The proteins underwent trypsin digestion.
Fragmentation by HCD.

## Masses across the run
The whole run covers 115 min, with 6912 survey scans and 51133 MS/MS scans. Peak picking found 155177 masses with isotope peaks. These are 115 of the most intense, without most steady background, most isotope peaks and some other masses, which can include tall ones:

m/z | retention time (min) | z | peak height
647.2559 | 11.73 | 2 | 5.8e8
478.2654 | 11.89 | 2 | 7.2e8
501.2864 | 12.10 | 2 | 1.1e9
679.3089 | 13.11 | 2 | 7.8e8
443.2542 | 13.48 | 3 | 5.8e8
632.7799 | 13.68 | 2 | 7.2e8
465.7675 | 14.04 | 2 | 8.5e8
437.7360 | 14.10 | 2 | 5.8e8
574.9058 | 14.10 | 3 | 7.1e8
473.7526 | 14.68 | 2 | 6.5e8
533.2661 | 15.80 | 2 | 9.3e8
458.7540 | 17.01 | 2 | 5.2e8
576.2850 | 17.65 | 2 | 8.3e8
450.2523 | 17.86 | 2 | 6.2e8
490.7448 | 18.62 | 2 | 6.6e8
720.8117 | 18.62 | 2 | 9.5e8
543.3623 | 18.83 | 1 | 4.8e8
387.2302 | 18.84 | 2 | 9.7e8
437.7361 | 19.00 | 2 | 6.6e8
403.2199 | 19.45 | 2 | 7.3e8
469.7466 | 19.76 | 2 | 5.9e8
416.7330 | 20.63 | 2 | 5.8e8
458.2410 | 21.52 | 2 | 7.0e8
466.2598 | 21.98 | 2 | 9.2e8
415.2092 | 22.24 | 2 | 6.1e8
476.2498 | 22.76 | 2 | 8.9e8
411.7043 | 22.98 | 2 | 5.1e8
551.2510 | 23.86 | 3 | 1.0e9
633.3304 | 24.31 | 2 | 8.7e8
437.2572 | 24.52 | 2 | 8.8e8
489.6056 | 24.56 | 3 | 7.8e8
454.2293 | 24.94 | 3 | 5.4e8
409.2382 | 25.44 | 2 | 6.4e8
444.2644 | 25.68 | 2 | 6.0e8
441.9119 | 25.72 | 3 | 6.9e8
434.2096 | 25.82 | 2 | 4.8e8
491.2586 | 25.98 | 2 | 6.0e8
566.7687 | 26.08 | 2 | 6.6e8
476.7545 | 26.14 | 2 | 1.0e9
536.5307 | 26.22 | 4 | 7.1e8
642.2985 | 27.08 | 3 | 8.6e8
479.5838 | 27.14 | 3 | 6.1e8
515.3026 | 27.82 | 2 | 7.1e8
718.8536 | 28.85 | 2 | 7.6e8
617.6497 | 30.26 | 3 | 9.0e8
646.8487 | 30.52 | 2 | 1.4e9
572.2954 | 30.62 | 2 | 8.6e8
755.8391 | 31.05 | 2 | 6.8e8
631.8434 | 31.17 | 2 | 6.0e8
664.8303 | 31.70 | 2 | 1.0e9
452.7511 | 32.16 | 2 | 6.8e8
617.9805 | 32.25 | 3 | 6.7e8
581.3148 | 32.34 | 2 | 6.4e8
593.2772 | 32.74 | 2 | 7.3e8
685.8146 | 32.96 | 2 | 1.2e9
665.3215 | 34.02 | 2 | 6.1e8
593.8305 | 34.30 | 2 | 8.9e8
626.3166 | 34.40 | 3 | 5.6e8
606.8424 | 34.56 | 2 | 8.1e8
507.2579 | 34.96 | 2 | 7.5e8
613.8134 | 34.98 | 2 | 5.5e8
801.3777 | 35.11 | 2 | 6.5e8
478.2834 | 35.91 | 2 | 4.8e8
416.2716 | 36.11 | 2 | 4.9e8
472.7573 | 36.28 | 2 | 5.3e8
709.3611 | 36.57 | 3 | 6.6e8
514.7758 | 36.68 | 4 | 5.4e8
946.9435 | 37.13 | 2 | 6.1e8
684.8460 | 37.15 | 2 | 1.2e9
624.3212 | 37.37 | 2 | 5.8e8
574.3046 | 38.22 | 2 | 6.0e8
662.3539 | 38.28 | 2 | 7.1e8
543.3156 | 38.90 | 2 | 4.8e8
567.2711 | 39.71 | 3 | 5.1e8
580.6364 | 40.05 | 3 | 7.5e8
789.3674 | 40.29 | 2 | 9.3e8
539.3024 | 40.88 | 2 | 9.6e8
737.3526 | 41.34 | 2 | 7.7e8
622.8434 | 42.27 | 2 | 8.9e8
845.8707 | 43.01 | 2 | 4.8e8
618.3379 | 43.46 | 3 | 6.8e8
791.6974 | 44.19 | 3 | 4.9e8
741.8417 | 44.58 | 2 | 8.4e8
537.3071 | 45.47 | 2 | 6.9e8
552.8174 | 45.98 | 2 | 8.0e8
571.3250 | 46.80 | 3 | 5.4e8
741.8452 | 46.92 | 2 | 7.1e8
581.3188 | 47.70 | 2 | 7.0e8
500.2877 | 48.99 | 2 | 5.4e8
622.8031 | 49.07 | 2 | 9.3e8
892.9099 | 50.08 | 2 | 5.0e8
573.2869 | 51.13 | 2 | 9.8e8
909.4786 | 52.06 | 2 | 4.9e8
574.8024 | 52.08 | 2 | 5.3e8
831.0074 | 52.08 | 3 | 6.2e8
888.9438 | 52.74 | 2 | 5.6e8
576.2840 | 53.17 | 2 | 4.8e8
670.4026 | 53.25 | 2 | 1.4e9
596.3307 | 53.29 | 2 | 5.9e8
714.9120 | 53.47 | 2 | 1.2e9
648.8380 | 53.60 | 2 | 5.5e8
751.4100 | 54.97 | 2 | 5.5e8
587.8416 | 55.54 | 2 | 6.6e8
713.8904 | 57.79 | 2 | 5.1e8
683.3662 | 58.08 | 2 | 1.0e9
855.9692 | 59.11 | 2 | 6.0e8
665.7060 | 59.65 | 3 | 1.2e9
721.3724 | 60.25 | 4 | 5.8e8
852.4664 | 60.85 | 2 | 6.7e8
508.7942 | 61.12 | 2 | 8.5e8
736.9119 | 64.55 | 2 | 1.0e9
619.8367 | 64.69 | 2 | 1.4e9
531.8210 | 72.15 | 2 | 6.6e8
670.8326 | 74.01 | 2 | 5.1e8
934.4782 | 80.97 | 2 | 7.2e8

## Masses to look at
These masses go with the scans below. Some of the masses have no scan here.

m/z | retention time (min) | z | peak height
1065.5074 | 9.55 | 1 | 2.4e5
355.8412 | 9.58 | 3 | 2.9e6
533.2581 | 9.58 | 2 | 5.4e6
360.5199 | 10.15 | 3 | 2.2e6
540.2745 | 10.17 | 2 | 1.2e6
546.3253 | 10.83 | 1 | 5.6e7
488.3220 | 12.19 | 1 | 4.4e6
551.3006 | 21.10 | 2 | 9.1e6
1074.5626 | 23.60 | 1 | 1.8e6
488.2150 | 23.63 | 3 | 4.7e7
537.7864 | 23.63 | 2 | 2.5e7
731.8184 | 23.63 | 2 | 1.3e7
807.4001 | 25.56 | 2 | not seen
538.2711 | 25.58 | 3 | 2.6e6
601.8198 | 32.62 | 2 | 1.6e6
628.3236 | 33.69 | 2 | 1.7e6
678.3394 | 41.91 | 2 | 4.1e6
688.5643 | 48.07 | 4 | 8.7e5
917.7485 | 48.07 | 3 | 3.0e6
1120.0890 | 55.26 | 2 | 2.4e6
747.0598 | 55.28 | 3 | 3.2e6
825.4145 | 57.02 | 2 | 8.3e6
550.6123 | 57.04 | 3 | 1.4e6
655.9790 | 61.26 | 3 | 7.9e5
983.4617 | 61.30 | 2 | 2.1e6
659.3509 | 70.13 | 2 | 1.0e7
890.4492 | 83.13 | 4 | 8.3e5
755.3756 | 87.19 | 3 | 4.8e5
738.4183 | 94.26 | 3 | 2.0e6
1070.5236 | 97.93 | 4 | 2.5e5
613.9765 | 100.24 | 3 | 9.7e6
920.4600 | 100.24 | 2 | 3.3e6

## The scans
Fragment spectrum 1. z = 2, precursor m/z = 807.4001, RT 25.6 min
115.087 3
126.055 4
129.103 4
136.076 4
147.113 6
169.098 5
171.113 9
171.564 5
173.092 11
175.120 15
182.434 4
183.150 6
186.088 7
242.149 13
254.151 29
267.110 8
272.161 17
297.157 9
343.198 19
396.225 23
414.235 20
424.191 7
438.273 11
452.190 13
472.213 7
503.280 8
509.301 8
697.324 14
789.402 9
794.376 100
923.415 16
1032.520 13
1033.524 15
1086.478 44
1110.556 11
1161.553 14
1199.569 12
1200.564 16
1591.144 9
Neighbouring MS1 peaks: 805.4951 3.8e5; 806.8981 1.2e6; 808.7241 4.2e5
Match: ATVAAIYEPPQHC(+57.02)R picked at isotope +1
Confidence: 0.99
Assignments: imm(Y) at 136.076; int VA at 171.113; b2 at 173.092; y1 at 175.120; int VAA at 242.149; b3-H2O at 254.151; b3 at 272.161; b4 at 343.198; b5-H2O at 396.225; b5 at 414.235; y3 at 472.213; y5 at 697.324; y6 at 794.376; y7 at 923.415; y8 at 1086.478; y9 at 1199.569; y9 13C at 1200.564

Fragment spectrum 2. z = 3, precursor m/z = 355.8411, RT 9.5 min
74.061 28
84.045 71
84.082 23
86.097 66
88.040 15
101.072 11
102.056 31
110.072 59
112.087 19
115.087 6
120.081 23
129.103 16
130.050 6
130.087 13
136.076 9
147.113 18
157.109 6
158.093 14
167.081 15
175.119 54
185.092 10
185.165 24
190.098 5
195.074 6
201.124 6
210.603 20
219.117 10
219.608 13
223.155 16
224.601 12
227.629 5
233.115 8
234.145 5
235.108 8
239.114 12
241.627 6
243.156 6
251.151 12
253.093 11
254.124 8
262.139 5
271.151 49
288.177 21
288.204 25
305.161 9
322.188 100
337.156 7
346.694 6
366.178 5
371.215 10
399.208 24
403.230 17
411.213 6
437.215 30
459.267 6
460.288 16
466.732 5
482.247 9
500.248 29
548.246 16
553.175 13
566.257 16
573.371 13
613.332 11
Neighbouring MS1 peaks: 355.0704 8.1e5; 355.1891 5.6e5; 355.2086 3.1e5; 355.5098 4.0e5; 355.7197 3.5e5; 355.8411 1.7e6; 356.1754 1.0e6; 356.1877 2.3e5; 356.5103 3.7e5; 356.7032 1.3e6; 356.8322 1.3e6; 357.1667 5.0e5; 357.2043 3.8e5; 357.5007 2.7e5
Match: RNQTEDFR
Confidence: 0.99
Assignments: imm(T) at 74.061; imm(E-H2O) at 84.045; imm(D) at 88.040; imm(Q) at 101.072; imm(E) at 102.056; imm(R-NH3) at 112.087; imm(F) at 120.081; y1-H2O at 157.109; y1-NH3 at 158.093; y1 at 175.119; b4-H2O 2+ at 241.627; a2 at 243.156; b2-NH3 at 254.124; b2 at 271.151; y2-NH3 at 305.161; y2 at 322.188; a3 at 371.215; b3 at 399.208; y3 at 437.215; b4-H2O at 482.247; y4-H2O at 548.246; y4 at 566.257

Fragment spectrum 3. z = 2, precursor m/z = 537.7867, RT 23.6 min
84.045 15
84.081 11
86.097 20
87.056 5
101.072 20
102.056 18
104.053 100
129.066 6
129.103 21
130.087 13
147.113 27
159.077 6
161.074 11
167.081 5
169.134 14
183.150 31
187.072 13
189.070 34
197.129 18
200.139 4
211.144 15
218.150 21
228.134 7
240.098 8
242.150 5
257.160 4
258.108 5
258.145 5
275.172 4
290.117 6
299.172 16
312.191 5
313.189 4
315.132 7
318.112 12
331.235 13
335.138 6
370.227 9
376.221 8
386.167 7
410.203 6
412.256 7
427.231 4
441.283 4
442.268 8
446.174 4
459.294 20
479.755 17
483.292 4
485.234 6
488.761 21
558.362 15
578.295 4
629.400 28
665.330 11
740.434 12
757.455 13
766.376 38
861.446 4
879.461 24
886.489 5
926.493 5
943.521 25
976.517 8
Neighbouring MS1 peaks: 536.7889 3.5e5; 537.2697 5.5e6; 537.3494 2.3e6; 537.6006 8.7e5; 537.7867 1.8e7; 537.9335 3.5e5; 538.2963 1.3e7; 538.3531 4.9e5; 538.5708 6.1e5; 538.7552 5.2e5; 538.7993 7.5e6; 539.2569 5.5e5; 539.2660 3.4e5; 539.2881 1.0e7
Match: MGEQAVQLAK
Confidence: 0.99
Assignments: imm(E-H2O) at 84.045; imm(K-NH3) at 84.081; imm(L/I) at 86.097; imm(Q) at 101.072; imm(E) at 102.056; imm(M) at 104.053; y1-H2O at 129.103; y1-NH3 at 130.087; y1 at 147.113; int GE-CO at 159.077; a2 at 161.074; int GE at 187.072; b2 at 189.070; y2-H2O at 200.139; y2 at 218.150; int VQ at 228.134; int EQ-H2O at 240.098; int QL at 242.150; int EQ at 258.108; a3 at 290.117; int QAV at 299.172; int QLA at 313.189; int GEQ at 315.132; b3 at 318.112; y3 at 331.235; int GEQA at 386.167; int AVQL at 412.256; int QAVQ at 427.231; y4-H2O at 441.283; y4-NH3 at 442.268; b4 at 446.174; y4 at 459.294; y5 at 558.362; y6 at 629.400; y7-NH3 at 740.434; y7 at 757.455; y9-NH3 at 926.493; y9 at 943.521
Looks chimeric with: VPLTSAMTQK/2 at m/z 538.30, with b2 at 197.129; y2 at 275.172; y3 at 376.221; y5 at 578.295; y6 at 665.330; y7 at 766.376; y8 at 879.461; y9 at 976.517

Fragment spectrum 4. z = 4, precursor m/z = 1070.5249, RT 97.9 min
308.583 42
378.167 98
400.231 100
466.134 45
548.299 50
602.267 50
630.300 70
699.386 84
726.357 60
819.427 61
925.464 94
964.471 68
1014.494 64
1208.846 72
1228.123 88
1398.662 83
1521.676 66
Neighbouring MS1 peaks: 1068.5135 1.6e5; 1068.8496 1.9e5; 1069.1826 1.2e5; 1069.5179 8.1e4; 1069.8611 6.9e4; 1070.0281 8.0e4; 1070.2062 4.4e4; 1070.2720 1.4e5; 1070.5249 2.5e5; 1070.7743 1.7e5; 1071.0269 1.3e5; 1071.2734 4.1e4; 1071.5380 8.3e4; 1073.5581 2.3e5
Match: VDYVDFVNSAQTQDQLEANLVMLYQNAEEHLAVEPQR picked at isotope +2
Confidence: 0.50
Assignments: b3 at 378.167; y3 at 400.231; y6 at 699.386; y16 2+ at 964.471

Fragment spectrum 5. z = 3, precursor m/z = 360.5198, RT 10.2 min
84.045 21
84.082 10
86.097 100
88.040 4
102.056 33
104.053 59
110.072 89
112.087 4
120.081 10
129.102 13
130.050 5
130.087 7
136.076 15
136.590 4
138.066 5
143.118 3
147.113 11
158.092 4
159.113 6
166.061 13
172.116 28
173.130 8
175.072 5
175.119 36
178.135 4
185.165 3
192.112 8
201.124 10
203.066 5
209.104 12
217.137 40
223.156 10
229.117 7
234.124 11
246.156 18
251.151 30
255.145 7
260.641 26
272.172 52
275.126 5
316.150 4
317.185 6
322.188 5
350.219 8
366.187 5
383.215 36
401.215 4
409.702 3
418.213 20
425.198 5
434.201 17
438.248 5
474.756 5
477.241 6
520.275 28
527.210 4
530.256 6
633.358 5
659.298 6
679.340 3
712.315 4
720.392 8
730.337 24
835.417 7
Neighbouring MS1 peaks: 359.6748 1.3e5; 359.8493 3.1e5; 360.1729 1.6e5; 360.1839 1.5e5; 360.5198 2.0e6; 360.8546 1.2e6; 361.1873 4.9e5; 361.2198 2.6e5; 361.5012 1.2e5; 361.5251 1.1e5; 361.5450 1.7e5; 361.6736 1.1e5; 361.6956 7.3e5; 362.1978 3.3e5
Match: MIDSLHHAR
Confidence: 0.99
Assignments: imm(L/I) at 86.097; imm(D) at 88.040; imm(M) at 104.053; imm(H) at 110.072; imm(R-NH3) at 112.087; y1-NH3 at 158.092; int SL-CO at 173.130; int DS-CO at 175.072; y1 at 175.119; y3 2+ at 192.112; int SL at 201.124; int DS at 203.066; int HA at 209.104; a2 at 217.137; int LH-CO at 223.156; int ID at 229.117; y2 at 246.156; int LH at 251.151; y4 2+ at 260.641; int HH at 275.126; int IDS at 316.150; y5 2+ at 317.185; y3-NH3 at 366.187; y3 at 383.215; y7-NH3 2+ at 409.702; y7 2+ at 418.213; y8 2+ at 474.756; y4 at 520.275; y5 at 633.358; y6 at 720.392; y7 at 835.417

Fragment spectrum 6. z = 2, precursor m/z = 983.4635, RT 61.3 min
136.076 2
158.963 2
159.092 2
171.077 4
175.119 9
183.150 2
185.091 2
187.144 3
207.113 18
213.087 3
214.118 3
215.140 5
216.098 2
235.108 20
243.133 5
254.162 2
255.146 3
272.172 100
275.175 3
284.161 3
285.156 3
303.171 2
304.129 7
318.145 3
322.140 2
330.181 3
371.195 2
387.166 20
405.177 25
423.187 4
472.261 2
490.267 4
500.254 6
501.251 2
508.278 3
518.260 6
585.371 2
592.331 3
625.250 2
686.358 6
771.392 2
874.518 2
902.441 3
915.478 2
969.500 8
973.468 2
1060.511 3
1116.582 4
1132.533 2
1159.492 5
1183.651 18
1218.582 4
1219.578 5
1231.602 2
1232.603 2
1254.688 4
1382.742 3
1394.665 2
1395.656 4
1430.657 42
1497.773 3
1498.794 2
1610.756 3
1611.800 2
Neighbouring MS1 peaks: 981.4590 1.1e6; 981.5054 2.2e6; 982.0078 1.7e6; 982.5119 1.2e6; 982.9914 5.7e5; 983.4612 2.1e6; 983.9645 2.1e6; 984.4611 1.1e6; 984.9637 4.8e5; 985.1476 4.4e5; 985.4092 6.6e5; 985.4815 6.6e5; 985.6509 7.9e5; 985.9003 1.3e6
Match: SFSTIPDSASATDLWDPR
Confidence: 0.99
Assignments: imm(W) at 159.092; y1 at 175.119; int PD-CO at 185.091; int TI-CO at 187.144; a2 at 207.113; int PD at 213.087; int TI at 215.140; b2 at 235.108; y2-H2O at 254.162; y2-NH3 at 255.146; y2 at 272.172; b3-H2O at 304.129; b3 at 322.140; b4-H2O at 405.177; b4 at 423.187; b5-H2O at 518.260; y5 at 686.358; y7 at 902.441; y8 at 973.468; y9 at 1060.511; y11 at 1218.582; y11 13C at 1219.578; y13 at 1430.657

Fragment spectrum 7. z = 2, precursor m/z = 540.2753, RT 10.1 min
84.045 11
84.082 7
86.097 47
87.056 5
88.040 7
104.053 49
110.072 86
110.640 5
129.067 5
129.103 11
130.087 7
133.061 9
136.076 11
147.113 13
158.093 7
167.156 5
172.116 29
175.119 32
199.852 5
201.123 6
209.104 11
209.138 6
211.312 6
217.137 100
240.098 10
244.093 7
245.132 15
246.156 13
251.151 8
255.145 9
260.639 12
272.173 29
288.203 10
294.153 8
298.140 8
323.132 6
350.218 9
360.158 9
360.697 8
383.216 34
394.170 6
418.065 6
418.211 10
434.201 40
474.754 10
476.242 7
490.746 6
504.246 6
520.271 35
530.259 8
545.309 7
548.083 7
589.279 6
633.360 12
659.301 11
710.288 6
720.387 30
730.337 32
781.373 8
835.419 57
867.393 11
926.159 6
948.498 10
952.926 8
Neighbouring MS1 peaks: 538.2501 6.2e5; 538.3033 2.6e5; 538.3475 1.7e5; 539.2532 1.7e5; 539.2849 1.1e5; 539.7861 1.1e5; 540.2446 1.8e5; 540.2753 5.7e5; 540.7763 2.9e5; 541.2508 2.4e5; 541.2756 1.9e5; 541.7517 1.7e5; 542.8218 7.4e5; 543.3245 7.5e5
The same neutral mass as scan 5, in a different charge state and at about the same time. Shared peaks include scan 5's y3, y4, y4 2+, y5, y6, y7, y7 2+ and y8 2+.
Match: MIDSLHHAR
Confidence: 0.99
Assignments: imm(L/I) at 86.097; imm(D) at 88.040; imm(M) at 104.053; imm(H) at 110.072; y1-NH3 at 158.093; y1 at 175.119; int SL at 201.123; int HA at 209.104; a2 at 217.137; b2 at 245.132; y2 at 246.156; int LH at 251.151; y4 2+ at 260.639; b3 at 360.158; y6 2+ at 360.697; y3 at 383.216; y7 2+ at 418.211; y8 2+ at 474.754; y4 at 520.271; y5 at 633.360; y6 at 720.387; y7 at 835.419; y8 at 948.498

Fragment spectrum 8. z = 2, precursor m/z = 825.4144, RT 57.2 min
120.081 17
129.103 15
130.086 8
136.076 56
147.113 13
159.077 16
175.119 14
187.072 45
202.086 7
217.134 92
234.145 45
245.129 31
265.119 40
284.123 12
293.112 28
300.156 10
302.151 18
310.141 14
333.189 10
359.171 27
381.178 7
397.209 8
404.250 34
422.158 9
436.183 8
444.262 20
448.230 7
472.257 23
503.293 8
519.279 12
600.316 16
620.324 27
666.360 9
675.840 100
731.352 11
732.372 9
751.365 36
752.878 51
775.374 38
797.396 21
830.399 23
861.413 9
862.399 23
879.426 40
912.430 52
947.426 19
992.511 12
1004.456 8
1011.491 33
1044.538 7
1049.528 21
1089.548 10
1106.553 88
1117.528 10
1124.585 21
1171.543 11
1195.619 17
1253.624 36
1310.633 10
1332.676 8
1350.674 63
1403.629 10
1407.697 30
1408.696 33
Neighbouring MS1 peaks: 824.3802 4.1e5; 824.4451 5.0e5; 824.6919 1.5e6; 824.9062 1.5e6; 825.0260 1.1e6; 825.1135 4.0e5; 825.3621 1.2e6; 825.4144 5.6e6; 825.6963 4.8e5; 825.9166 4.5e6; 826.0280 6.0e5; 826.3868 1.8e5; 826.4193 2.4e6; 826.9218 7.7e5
Match: GEIPFGGIQMTDGISK
Confidence: 0.99
Assignments: imm(F) at 120.081; y1-H2O at 129.103; y1-NH3 at 130.086; y1 at 147.113; a2 at 159.077; b2 at 187.072; int PF-CO at 217.134; y2 at 234.145; int PF at 245.129; b3 at 300.156; int PFG at 302.151; int PFGG at 359.171; b4 at 397.209; y4 at 404.250; int PFGGI at 472.257; y5 at 519.279; int PFGGIQ at 600.316; y6 at 620.324; y13 2+ at 675.840; y7 at 751.365; y8-H2O at 861.413; y8-NH3 at 862.399; y8 at 879.426; y9 at 992.511; y10 at 1049.528; y11 at 1106.553; y12 at 1253.624; y13 at 1350.674
Looks chimeric with: SGPPDALVDMYGISAR/2 at m/z 824.91, with y1 at 175.119; y3 at 333.189; y5 at 503.293; y6 at 666.360; y7 at 797.396; y8 at 912.430; y9 at 1011.491; y10 at 1124.585; y11 at 1195.619; y13 at 1407.697

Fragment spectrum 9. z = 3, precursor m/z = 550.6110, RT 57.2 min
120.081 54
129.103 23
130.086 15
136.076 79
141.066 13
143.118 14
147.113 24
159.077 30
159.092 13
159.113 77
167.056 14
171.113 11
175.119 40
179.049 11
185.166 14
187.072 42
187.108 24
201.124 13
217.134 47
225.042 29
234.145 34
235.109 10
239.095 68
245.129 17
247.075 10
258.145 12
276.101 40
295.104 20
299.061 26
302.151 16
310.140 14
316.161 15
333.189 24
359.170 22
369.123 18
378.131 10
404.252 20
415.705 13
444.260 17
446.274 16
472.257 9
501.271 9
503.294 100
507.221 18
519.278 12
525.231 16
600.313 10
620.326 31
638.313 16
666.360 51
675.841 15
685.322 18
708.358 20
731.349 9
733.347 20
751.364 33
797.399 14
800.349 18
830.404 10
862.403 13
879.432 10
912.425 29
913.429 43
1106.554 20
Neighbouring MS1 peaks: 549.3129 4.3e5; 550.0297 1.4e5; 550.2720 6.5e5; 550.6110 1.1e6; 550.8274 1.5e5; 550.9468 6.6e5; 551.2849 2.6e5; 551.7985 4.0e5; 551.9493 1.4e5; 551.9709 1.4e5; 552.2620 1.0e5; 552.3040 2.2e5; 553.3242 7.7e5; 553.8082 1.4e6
Same neutral mass as scan 8, in a different charge state and at about the same time. The peaks in common include that scan's y2, y4, y5, y6, y7, y8, y11 and y13 2+.
Match: GEIPFGGIQMTDGISK
Confidence: 0.99
Assignments: imm(F) at 120.081; y1-H2O at 129.103; y1-NH3 at 130.086; y1 at 147.113; a2 at 159.077; b2 at 187.072; y2 at 234.145; int GIS at 258.145; y6-NH3 2+ at 302.151; int PFGG at 359.170; y4 at 404.252; int PFGGI at 472.257; y5-H2O at 501.271; y5 at 519.278; int PFGGIQ at 600.313; y6 at 620.326; y13 2+ at 675.841; y7 at 751.364; y8-NH3 at 862.403; y8 at 879.432; y11 at 1106.554
Looks chimeric with: SGPPDALVDMYGISAR/3 at m/z 550.27, with y1 at 175.119; y3 at 333.189; y4 at 446.274; y5 at 503.294; b6 at 525.231; b7 at 638.313; y6 at 666.360; y7 at 797.399; y8 at 912.425

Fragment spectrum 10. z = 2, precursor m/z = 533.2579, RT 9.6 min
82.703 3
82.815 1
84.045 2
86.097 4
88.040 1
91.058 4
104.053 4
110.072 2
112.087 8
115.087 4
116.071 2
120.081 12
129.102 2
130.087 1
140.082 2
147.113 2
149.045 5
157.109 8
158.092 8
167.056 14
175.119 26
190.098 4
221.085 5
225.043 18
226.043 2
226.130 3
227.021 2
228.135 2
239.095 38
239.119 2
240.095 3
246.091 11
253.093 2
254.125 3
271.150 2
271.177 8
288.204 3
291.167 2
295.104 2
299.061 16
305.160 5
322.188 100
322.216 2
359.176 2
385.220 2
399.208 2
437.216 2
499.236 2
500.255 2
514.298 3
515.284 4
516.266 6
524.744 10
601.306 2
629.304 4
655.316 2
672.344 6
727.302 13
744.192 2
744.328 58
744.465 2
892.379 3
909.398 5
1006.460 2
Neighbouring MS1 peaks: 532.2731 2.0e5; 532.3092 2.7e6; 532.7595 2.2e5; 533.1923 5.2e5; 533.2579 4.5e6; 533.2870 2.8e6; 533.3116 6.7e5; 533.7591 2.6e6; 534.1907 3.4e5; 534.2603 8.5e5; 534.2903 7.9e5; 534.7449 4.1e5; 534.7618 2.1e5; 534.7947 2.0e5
Same neutral mass as scan 2, in a different charge state and at about the same time. Recurring here: scan 2's b2, b3, y1, y2 and y3.
Match: RNQTEDFR
Confidence: 0.99
Assignments: imm(E-H2O) at 84.045; imm(D) at 88.040; imm(R-NH3) at 112.087; imm(F) at 120.081; y1-H2O at 157.109; y1-NH3 at 158.092; y1 at 175.119; b2-NH3 at 254.125; b2 at 271.150; y2-NH3 at 305.160; y2 at 322.188; b3 at 399.208; y3 at 437.216; b4 at 500.255; p-NH3 2+ at 524.744; a5 at 601.306; b5 at 629.304; b6-NH3 at 727.302; b6 at 744.328; y7-NH3 at 892.379; y7 at 909.398

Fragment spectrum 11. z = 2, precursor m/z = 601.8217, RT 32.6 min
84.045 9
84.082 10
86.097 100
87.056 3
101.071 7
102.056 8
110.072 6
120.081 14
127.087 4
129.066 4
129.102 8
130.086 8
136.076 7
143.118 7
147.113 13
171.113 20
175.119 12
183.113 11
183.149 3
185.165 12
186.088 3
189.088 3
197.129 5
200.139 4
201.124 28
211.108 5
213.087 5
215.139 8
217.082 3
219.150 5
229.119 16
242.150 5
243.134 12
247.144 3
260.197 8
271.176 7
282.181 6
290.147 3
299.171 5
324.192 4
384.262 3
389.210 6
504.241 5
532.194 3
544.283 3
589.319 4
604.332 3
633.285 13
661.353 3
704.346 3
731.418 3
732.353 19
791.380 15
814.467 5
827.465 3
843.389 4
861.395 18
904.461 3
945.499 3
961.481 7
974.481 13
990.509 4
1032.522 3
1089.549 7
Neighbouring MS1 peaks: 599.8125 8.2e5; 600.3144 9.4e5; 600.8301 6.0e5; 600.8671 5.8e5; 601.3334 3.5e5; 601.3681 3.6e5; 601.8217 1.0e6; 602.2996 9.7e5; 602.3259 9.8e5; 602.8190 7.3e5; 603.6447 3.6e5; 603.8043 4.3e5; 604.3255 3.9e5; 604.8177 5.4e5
Match: LGAGLSDAEEIK
Confidence: 0.90
Assignments: imm(E-H2O) at 84.045; imm(K-NH3) at 84.082; imm(L/I) at 86.097; imm(E) at 102.056; y1-H2O at 129.102; y1-NH3 at 130.086; a2 at 143.118; y1 at 147.113; b2 at 171.113; int GAG at 186.088; b3 at 242.150; y2 at 260.197; a4 at 271.176; b4 at 299.171; y5 at 589.319; y6 at 704.346; y7 at 791.380; y8 at 904.461; y9 at 961.481; y10 at 1032.522; y11 at 1089.549
Looks chimeric with: EVIEVEDVDR/2 at m/z 601.80, with y1 at 175.119; b2 at 229.119; y2 at 290.147; y4 at 504.241; y5 at 633.285; y6 at 732.353; y7 at 861.395; y8 at 974.481

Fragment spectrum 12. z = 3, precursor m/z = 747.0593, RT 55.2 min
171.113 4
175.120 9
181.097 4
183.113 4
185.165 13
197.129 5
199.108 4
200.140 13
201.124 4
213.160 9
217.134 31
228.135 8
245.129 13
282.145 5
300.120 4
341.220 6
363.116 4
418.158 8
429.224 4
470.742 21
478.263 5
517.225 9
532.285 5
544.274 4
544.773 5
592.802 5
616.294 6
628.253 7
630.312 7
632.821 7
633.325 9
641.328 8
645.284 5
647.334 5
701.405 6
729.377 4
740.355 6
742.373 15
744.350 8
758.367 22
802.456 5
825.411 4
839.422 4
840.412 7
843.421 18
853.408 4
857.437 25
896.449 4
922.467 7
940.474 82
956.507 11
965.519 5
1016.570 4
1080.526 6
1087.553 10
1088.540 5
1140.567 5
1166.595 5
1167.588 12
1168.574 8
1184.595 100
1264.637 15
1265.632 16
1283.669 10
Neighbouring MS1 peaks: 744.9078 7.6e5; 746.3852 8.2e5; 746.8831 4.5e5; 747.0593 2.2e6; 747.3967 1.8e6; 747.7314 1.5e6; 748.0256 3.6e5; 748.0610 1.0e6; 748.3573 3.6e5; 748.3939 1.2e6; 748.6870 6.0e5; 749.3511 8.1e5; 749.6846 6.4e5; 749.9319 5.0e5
Match: LVQSSDQVVVPFPTTYTTTR
Confidence: 0.99
Assignments: int PT-CO at 171.113; y1 at 175.120; int PT-H2O at 181.097; a2 at 185.165; int VP at 197.129; int PT at 199.108; b2 at 213.160; int PF-CO at 217.134; int PF at 245.129; b3 at 341.220; int QSSD at 418.158; y8 2+ at 470.742; y4 at 478.263; y9 2+ at 544.274; y9 2+ 13C at 544.773; y10 2+ at 592.802; b6 at 630.312; y11-H2O 2+ at 633.325; y5 at 641.328; b7-H2O at 740.355; y6 at 742.373; b7 at 758.367; y7-H2O at 825.411; b8-H2O at 839.422; b8-NH3 at 840.412; y7 at 843.421; b8 at 857.437; y8-H2O at 922.467; y8 at 940.474; b9 at 956.507; y9 at 1087.553; y10-H2O at 1166.595; y10 at 1184.595; y11 at 1283.669
Looks chimeric with: NLPSDYTWQIVR/2 at m/z 746.38, with b2 at 228.135; y6 at 802.456; y7 at 965.519; y9 at 1167.588; y10 at 1264.637

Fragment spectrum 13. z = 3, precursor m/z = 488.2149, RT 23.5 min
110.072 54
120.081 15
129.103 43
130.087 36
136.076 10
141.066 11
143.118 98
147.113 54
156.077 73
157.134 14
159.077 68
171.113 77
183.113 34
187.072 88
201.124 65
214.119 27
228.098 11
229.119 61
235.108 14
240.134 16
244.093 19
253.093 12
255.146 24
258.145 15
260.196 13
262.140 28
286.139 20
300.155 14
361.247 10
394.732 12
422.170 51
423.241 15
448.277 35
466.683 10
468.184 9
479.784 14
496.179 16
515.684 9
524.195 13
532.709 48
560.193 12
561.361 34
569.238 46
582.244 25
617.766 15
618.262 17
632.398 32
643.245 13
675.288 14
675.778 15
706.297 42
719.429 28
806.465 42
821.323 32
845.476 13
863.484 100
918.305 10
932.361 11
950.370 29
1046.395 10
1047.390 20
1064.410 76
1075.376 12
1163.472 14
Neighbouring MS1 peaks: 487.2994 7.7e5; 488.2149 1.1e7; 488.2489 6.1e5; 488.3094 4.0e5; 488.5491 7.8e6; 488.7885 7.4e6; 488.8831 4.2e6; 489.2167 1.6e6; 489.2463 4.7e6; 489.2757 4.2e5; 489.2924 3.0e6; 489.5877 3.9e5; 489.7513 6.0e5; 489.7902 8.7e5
Match: IDAVNEDHFC(+57.02)DK
Confidence: 0.99
Assignments: imm(H) at 110.072; imm(F) at 120.081; y1-H2O at 129.103; y1-NH3 at 130.087; y1 at 147.113; int DA-CO at 159.077; int DA at 187.072; a2 at 201.124; int VN at 214.119; b2 at 229.119; int NE at 244.093; int DH at 253.093; y2 at 262.140; int DAV at 286.139; b3 at 300.155; y3 at 422.170; y7-H2O 2+ at 466.683; int NEDH at 496.179; y8-NH3 2+ at 524.195; y8 2+ at 532.709; int DHFC(+57.02) at 560.193; y4 at 569.238; y9 2+ at 582.244; y10 2+ at 617.766; y10 2+ 13C at 618.262; y5 at 706.297; y6 at 821.323; y7-H2O at 932.361; y7 at 950.370; y8-H2O at 1046.395; y8-NH3 at 1047.390; y8 at 1064.410; y9 at 1163.472
Looks chimeric with: LGSSAISTIK/2 at m/z 488.79, with b2 at 171.113; b3 at 258.145; y2 at 260.196; y3 at 361.247; y4 at 448.277; y5 at 561.361; y6 at 632.398; y7 at 719.429; y8 at 806.465; y9 at 863.484

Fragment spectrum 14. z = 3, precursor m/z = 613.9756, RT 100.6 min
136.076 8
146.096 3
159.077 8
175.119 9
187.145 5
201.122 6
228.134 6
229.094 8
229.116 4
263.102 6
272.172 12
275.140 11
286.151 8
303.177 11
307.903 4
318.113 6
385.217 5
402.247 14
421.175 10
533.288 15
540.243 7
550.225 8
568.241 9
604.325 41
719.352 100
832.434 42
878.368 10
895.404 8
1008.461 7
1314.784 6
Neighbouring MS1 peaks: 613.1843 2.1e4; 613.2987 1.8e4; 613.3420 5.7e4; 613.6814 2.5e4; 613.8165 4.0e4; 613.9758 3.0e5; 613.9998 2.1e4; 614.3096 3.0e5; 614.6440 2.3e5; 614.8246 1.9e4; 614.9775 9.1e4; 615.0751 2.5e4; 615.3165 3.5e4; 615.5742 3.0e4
Match: TGFDFVNNLIDAMVQR
Confidence: 0.99
Assignments: b2 at 159.077; y1 at 175.119; int NL at 228.134; int NN at 229.094; int FD at 263.102; y2-NH3 at 286.151; y2 at 303.177; int DAM at 318.113; y3-NH3 at 385.217; y3 at 402.247; b4 at 421.175; y4 at 533.288; a5 at 540.243; b5 at 568.241; y5 at 604.325; y6 at 719.352; y7 at 832.434; b8-NH3 at 878.368; b8 at 895.404

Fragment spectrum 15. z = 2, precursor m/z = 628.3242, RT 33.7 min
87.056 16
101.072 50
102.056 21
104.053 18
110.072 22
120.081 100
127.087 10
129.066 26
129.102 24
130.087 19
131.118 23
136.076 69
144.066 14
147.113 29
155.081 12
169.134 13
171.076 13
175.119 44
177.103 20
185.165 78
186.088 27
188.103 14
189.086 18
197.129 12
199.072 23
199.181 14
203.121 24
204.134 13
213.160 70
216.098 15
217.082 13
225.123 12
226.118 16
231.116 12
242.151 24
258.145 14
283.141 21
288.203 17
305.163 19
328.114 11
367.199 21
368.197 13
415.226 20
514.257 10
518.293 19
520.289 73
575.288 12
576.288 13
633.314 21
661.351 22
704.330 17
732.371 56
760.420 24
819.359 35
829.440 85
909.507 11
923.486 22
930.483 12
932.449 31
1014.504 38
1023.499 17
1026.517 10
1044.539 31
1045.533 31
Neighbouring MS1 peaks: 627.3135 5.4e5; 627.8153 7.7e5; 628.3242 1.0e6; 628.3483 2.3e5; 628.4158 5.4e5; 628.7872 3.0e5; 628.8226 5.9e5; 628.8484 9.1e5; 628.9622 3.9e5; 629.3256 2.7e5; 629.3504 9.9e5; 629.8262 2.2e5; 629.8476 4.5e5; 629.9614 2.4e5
Match: GAGFYVNATVEK
Confidence: 0.99
Assignments: imm(N) at 87.056; a2 at 101.072; imm(E) at 102.056; imm(F) at 120.081; b2 at 129.066; y1-H2O at 129.102; y1-NH3 at 130.087; imm(Y) at 136.076; y1 at 147.113; b3 at 186.088; y2-H2O at 258.145; y6 at 661.351; y7 at 760.420; y8 at 923.486

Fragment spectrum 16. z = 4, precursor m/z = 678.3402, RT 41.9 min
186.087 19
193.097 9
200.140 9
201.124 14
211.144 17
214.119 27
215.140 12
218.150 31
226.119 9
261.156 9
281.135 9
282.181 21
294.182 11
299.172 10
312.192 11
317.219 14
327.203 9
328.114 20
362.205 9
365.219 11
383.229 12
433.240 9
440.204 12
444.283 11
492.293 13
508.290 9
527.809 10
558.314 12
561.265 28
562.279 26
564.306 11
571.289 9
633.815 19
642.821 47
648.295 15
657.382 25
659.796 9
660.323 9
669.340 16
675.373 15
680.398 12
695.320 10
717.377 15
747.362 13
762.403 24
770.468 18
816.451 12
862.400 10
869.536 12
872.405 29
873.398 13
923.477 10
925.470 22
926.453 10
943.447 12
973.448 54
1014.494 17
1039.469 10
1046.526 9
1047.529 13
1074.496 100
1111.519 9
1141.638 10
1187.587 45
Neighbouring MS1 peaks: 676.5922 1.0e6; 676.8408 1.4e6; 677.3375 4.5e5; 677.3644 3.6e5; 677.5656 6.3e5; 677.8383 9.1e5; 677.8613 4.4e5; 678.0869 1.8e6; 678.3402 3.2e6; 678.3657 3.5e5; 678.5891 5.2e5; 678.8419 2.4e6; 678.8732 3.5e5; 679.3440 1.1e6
Match: none found

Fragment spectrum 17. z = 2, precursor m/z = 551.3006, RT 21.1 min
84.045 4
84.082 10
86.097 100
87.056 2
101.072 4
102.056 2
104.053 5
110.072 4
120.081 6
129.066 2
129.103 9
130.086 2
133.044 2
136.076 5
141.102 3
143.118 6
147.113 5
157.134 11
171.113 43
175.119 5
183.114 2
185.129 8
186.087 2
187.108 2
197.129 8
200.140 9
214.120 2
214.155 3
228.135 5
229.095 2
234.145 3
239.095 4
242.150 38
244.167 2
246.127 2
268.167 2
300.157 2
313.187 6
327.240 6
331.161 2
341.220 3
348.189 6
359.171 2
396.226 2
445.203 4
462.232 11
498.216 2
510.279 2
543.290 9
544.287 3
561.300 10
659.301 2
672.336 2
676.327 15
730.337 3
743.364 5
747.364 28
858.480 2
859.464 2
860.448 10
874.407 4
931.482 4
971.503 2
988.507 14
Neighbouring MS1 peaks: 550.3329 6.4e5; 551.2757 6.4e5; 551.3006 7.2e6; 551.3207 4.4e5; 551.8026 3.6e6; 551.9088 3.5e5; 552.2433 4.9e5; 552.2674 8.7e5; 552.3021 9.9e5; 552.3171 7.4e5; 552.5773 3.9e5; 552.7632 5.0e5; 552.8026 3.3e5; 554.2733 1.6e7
Match: IGALADVNNSK
Confidence: 0.99
Assignments: imm(K-NH3) at 84.082; imm(L/I) at 86.097; imm(N) at 87.056; int GA-CO at 101.072; int GA at 129.066; y1-H2O at 129.103; y1-NH3 at 130.086; a2 at 143.118; y1 at 147.113; int AL-CO at 157.134; b2 at 171.113; int AL at 185.129; int VN at 214.120; a3 at 214.155; int NN at 229.095; y2 at 234.145; b3 at 242.150; int LAD at 300.157; int GALA at 313.187; y3-NH3 at 331.161; y3 at 348.189; y4-NH3 at 445.203; y4 at 462.232; y5-H2O at 543.290; y5 at 561.300; y6-NH3 at 659.301; y6 at 676.327; y7-NH3 at 730.337; y7 at 747.364; y8 at 860.448; y9 at 931.482; y10 at 988.507

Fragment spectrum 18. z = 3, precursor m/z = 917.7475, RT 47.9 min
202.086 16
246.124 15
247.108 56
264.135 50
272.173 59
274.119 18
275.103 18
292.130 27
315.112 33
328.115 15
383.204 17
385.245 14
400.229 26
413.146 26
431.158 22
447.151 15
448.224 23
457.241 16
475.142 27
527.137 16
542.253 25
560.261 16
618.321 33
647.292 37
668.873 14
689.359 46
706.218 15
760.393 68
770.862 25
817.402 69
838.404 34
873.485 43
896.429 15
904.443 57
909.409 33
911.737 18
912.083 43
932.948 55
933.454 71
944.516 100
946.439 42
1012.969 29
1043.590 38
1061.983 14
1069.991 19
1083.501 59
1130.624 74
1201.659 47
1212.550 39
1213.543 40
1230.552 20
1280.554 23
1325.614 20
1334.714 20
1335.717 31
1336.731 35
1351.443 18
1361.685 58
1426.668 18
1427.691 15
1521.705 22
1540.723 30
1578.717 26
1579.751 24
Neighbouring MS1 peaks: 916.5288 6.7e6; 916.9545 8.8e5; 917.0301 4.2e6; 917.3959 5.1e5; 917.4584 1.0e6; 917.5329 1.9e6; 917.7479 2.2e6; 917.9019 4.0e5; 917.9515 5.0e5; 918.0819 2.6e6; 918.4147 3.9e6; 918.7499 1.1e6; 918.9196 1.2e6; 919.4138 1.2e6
Match: QYSSFNC(+57.02)GPGINTLEHEGLSC(+57.02)PQR
Confidence: 0.99
Assignments: a2 at 264.135; b2-H2O at 274.119; b2-NH3 at 275.103; b2 at 292.130; y3-NH3 at 383.204; y3 at 400.229; y9 2+ at 542.253; y4 at 560.261; y5 at 647.292; y13 2+ at 770.862; y7 at 817.402; y16 2+ at 904.443; p-H2O 3+ at 911.737; p-NH3 3+ at 912.083; y17 2+ at 932.948; y17 2+ 13C at 933.454; y8 at 946.439; y18 2+ at 1012.969; y19 2+ at 1069.991; y9 at 1083.501; y10 at 1212.550; y22 2+ at 1230.552; b23-NH3 2+ at 1280.554; y11 at 1325.614; y12 at 1426.668; y13 at 1540.723
Looks chimeric with: C(+57.02)PGC(+57.02)C(+57.02)ASVALAAGLSADR/2 at m/z 918.42, with b3 at 315.112; b4 at 475.142; y6 at 618.321; y7 at 689.359; y8 at 760.393; y10 at 944.516; y11 at 1043.590; y13 at 1201.659; y14 at 1361.685; y15 at 1521.705

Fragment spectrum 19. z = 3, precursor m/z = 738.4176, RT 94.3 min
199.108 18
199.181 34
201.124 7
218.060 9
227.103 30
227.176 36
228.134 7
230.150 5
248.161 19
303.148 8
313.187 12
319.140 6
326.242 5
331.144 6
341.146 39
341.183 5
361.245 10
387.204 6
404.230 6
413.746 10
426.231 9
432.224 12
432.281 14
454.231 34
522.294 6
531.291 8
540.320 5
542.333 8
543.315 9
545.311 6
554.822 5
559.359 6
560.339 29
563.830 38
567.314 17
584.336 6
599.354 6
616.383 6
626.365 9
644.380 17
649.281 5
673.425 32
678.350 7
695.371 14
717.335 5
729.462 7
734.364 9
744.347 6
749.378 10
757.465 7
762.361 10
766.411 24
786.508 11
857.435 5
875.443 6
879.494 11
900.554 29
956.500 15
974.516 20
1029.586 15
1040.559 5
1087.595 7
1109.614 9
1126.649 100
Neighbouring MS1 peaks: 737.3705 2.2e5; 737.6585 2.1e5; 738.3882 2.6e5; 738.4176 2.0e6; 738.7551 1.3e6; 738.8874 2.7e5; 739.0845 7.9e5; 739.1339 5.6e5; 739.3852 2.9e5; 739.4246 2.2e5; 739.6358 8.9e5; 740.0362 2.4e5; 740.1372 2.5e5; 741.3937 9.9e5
Match: LLVGGFGLC(+57.02)GIPENLIQAITK
Confidence: 0.99
Assignments: int PE-CO at 199.108; a2 at 199.181; int C(+57.02)G at 218.060; int PE at 227.103; b2 at 227.176; int NL at 228.134; y2-H2O at 230.150; y2 at 248.161; int IQA at 313.187; int GGFG at 319.140; b3 at 326.242; int GLC(+57.02) at 331.144; int PEN at 341.146; y3 at 361.245; y4 at 432.281; int IPEN at 454.231; y5-H2O at 542.333; y5-NH3 at 543.315; y10-H2O 2+ at 554.822; y5 at 560.339; y10 2+ at 563.830; int PENLI at 567.314; a7 at 616.383; b7-H2O at 626.365; b7 at 644.380; y6 at 673.425; int PENLIQ at 695.371; a8 at 729.462; b8 at 757.465; y7 at 786.508; y8 at 900.554; b10-H2O at 956.500; b10 at 974.516; y9 at 1029.586; b11 at 1087.595; y10-NH3 at 1109.614; y10 at 1126.649

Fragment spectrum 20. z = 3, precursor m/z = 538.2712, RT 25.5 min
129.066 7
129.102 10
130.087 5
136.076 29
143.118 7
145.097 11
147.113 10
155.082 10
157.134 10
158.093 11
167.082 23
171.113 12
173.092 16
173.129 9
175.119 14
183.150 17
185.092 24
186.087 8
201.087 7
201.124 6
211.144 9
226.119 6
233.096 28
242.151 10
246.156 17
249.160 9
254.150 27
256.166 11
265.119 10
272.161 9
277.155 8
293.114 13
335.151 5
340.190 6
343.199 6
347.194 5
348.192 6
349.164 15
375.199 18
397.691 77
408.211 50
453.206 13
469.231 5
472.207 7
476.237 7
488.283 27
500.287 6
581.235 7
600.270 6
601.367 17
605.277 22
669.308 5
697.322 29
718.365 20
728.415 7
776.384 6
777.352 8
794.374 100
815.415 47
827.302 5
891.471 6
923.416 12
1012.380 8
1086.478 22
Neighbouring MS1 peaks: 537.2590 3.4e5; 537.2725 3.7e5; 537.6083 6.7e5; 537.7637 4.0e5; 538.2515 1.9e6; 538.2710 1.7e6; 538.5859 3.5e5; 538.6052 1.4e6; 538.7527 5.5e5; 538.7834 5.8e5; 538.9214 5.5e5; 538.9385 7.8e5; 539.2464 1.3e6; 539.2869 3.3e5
Match: ATVAAIYEPPQHC(+57.02)R
Confidence: 0.99
Assignments: imm(Y) at 136.076; int VA-CO at 143.118; a2 at 145.097; b2-H2O at 155.082; y1-NH3 at 158.093; int VA at 171.113; b2 at 173.092; int TV-CO at 173.129; y1 at 175.119; int TV at 201.124; int PQ at 226.119; int VAA at 242.151; int IY-CO at 249.160; b3-H2O at 254.150; int AAI at 256.166; int YE-CO at 265.119; b3 at 272.161; int IY at 277.155; int YE at 293.114; y2 at 335.151; b4 at 343.199; int AIY at 348.192; y5 2+ at 349.164; y6 2+ at 397.691; y7-H2O 2+ at 453.206; y3 at 472.207; y4 at 600.270; y5 at 697.322; y6-NH3 at 777.352; y6 at 794.374; y7 at 923.416; y8 at 1086.478
Looks chimeric with: EMPLEEAEK/2 at m/z 538.25, with y1 at 147.113; y3 at 347.194; y4 at 476.237; y5 at 605.277; y6 at 718.365; y7 at 815.415

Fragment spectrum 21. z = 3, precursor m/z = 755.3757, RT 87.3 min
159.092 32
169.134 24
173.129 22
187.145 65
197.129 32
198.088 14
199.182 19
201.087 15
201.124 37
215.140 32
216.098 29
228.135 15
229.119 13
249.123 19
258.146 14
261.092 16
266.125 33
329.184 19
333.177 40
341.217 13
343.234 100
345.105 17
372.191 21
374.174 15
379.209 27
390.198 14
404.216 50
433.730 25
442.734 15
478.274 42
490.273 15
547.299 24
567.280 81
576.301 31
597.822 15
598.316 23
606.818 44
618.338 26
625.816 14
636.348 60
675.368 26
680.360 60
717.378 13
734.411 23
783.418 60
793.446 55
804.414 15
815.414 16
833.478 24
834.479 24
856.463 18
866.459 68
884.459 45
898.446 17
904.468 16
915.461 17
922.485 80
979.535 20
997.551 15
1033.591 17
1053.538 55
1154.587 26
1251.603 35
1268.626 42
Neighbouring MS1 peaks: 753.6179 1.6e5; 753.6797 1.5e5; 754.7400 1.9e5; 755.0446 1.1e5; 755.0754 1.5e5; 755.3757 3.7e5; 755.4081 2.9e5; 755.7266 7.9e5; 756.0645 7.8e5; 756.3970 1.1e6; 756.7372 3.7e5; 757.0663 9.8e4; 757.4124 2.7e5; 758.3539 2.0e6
Match: not identified
Seems to contain ions of: HQLVSAFTLNTMELIYAGEK/3 at m/z 755.73, with b2 at 266.125; y3 at 333.177; b3 at 379.209; y4 at 404.216; b4 at 478.274; y5 at 567.280; b6 at 636.348; y6 at 680.360; b7 at 783.418; y7 at 793.446; b8 at 884.459; y8 at 922.485; b9 at 997.551; y11 at 1268.626

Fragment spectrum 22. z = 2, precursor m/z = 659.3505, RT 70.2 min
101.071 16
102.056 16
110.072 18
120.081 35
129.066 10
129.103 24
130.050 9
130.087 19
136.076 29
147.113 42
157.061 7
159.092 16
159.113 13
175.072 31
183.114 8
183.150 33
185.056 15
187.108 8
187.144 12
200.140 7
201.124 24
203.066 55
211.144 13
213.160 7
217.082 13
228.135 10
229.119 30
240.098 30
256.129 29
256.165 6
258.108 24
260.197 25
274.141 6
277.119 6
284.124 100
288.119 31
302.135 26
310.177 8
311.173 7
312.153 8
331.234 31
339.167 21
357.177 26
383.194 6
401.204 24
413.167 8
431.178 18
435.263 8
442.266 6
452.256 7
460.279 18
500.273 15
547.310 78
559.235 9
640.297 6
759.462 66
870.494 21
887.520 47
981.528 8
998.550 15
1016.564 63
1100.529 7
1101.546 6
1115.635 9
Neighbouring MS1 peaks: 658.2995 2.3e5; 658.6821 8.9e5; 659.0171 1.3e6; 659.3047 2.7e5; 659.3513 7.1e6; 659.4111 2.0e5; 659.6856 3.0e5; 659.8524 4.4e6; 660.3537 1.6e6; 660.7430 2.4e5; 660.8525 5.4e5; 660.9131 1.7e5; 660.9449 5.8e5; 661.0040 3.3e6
Match: DSVEQVISEALK
Confidence: 0.99
Assignments: imm(Q) at 101.071; imm(E) at 102.056; y1-H2O at 129.103; y1-NH3 at 130.087; y1 at 147.113; int SV-CO at 159.113; a2 at 175.072; int IS-H2O at 183.114; b2-H2O at 185.056; int SV at 187.108; int QV-CO at 200.140; int IS at 201.124; b2 at 203.066; int VI at 213.160; int SE at 217.082; int QV at 228.135; int VE at 229.119; int EQ-H2O at 240.098; int EQ at 258.108; y2 at 260.197; a3 at 274.141; b3-H2O at 284.124; int SEA at 288.119; b3 at 302.135; y3 at 331.234; int VEQ-H2O at 339.167; int VEQ at 357.177; int ISEA at 401.204; b4-H2O at 413.167; b4 at 431.178; y8-H2O 2+ at 435.263; y4-H2O at 442.266; y4 at 460.279; y9-NH3 2+ at 500.273; y5 at 547.310; b5 at 559.235; b6-H2O at 640.297; y7 at 759.462; y8-NH3 at 870.494; y8 at 887.520; y9-H2O at 998.550; y9 at 1016.564; y10 at 1115.635

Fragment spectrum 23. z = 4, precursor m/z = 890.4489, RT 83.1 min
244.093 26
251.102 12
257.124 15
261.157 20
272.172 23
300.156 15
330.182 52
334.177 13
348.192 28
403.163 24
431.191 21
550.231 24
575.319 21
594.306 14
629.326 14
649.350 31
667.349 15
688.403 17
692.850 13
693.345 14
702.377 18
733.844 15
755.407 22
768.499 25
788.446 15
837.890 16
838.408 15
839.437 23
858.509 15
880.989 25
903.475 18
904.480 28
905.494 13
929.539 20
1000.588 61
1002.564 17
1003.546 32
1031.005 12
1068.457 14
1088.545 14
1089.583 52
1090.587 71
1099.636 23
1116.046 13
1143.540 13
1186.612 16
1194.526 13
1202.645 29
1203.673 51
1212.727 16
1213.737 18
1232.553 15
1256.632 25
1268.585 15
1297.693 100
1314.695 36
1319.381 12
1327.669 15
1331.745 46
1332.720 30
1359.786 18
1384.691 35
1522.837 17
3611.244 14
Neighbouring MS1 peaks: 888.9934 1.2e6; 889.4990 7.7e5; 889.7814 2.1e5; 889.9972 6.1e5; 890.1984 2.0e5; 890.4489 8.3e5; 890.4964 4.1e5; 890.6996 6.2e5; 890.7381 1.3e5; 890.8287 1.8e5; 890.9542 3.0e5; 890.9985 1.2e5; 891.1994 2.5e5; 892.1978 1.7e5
Match: ELDQLRPFADAAGIEDYENIPTFIHAIQENK picked at isotope +1
Confidence: 0.90
Assignments: y2 at 261.157; int GIE at 300.156; int PFAD at 431.191; y11 2+ at 649.350; b13 2+ at 692.850; y6 at 702.377; b6 at 755.407; y7 at 839.437; y17 2+ at 1031.005; b11 at 1256.632; y11 at 1297.693; b12 at 1327.669; b13 at 1384.691

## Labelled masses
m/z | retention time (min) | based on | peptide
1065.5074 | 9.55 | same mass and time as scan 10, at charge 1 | RNQTEDFR
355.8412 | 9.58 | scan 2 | RNQTEDFR
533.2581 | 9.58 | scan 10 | RNQTEDFR
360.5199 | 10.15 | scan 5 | MIDSLHHAR
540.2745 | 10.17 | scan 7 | MIDSLHHAR
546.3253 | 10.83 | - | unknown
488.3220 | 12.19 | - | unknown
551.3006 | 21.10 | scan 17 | IGALADVNNSK
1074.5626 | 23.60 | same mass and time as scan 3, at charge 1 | MGEQAVQLAK
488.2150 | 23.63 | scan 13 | IDAVNEDHFC(+57.02)DK
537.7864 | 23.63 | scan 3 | MGEQAVQLAK
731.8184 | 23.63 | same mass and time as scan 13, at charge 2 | IDAVNEDHFC(+57.02)DK
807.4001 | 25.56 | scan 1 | ATVAAIYEPPQHC(+57.02)R picked at isotope +1
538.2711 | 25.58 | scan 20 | ATVAAIYEPPQHC(+57.02)R
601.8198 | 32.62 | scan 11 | LGAGLSDAEEIK
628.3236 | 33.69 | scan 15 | GAGFYVNATVEK
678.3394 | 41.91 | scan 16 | unknown
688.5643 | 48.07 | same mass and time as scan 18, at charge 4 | QYSSFNC(+57.02)GPGINTLEHEGLSC(+57.02)PQR
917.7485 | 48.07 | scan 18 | QYSSFNC(+57.02)GPGINTLEHEGLSC(+57.02)PQR
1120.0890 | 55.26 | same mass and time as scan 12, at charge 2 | LVQSSDQVVVPFPTTYTTTR
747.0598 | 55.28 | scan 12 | LVQSSDQVVVPFPTTYTTTR
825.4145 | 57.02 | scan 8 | GEIPFGGIQMTDGISK
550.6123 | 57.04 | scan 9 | GEIPFGGIQMTDGISK
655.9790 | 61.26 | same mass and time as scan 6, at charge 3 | SFSTIPDSASATDLWDPR
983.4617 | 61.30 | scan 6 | SFSTIPDSASATDLWDPR
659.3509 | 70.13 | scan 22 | DSVEQVISEALK
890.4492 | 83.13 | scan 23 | ELDQLRPFADAAGIEDYENIPTFIHAIQENK picked at isotope +1
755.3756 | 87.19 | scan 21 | unknown
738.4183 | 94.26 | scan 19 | LLVGGFGLC(+57.02)GIPENLIQAITK
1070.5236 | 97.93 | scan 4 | VDYVDFVNSAQTQDQLEANLVMLYQNAEEHLAVEPQR picked at isotope +2 (uncertain)
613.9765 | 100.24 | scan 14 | TGFDFVNNLIDAMVQR
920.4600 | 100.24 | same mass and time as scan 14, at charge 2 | TGFDFVNNLIDAMVQR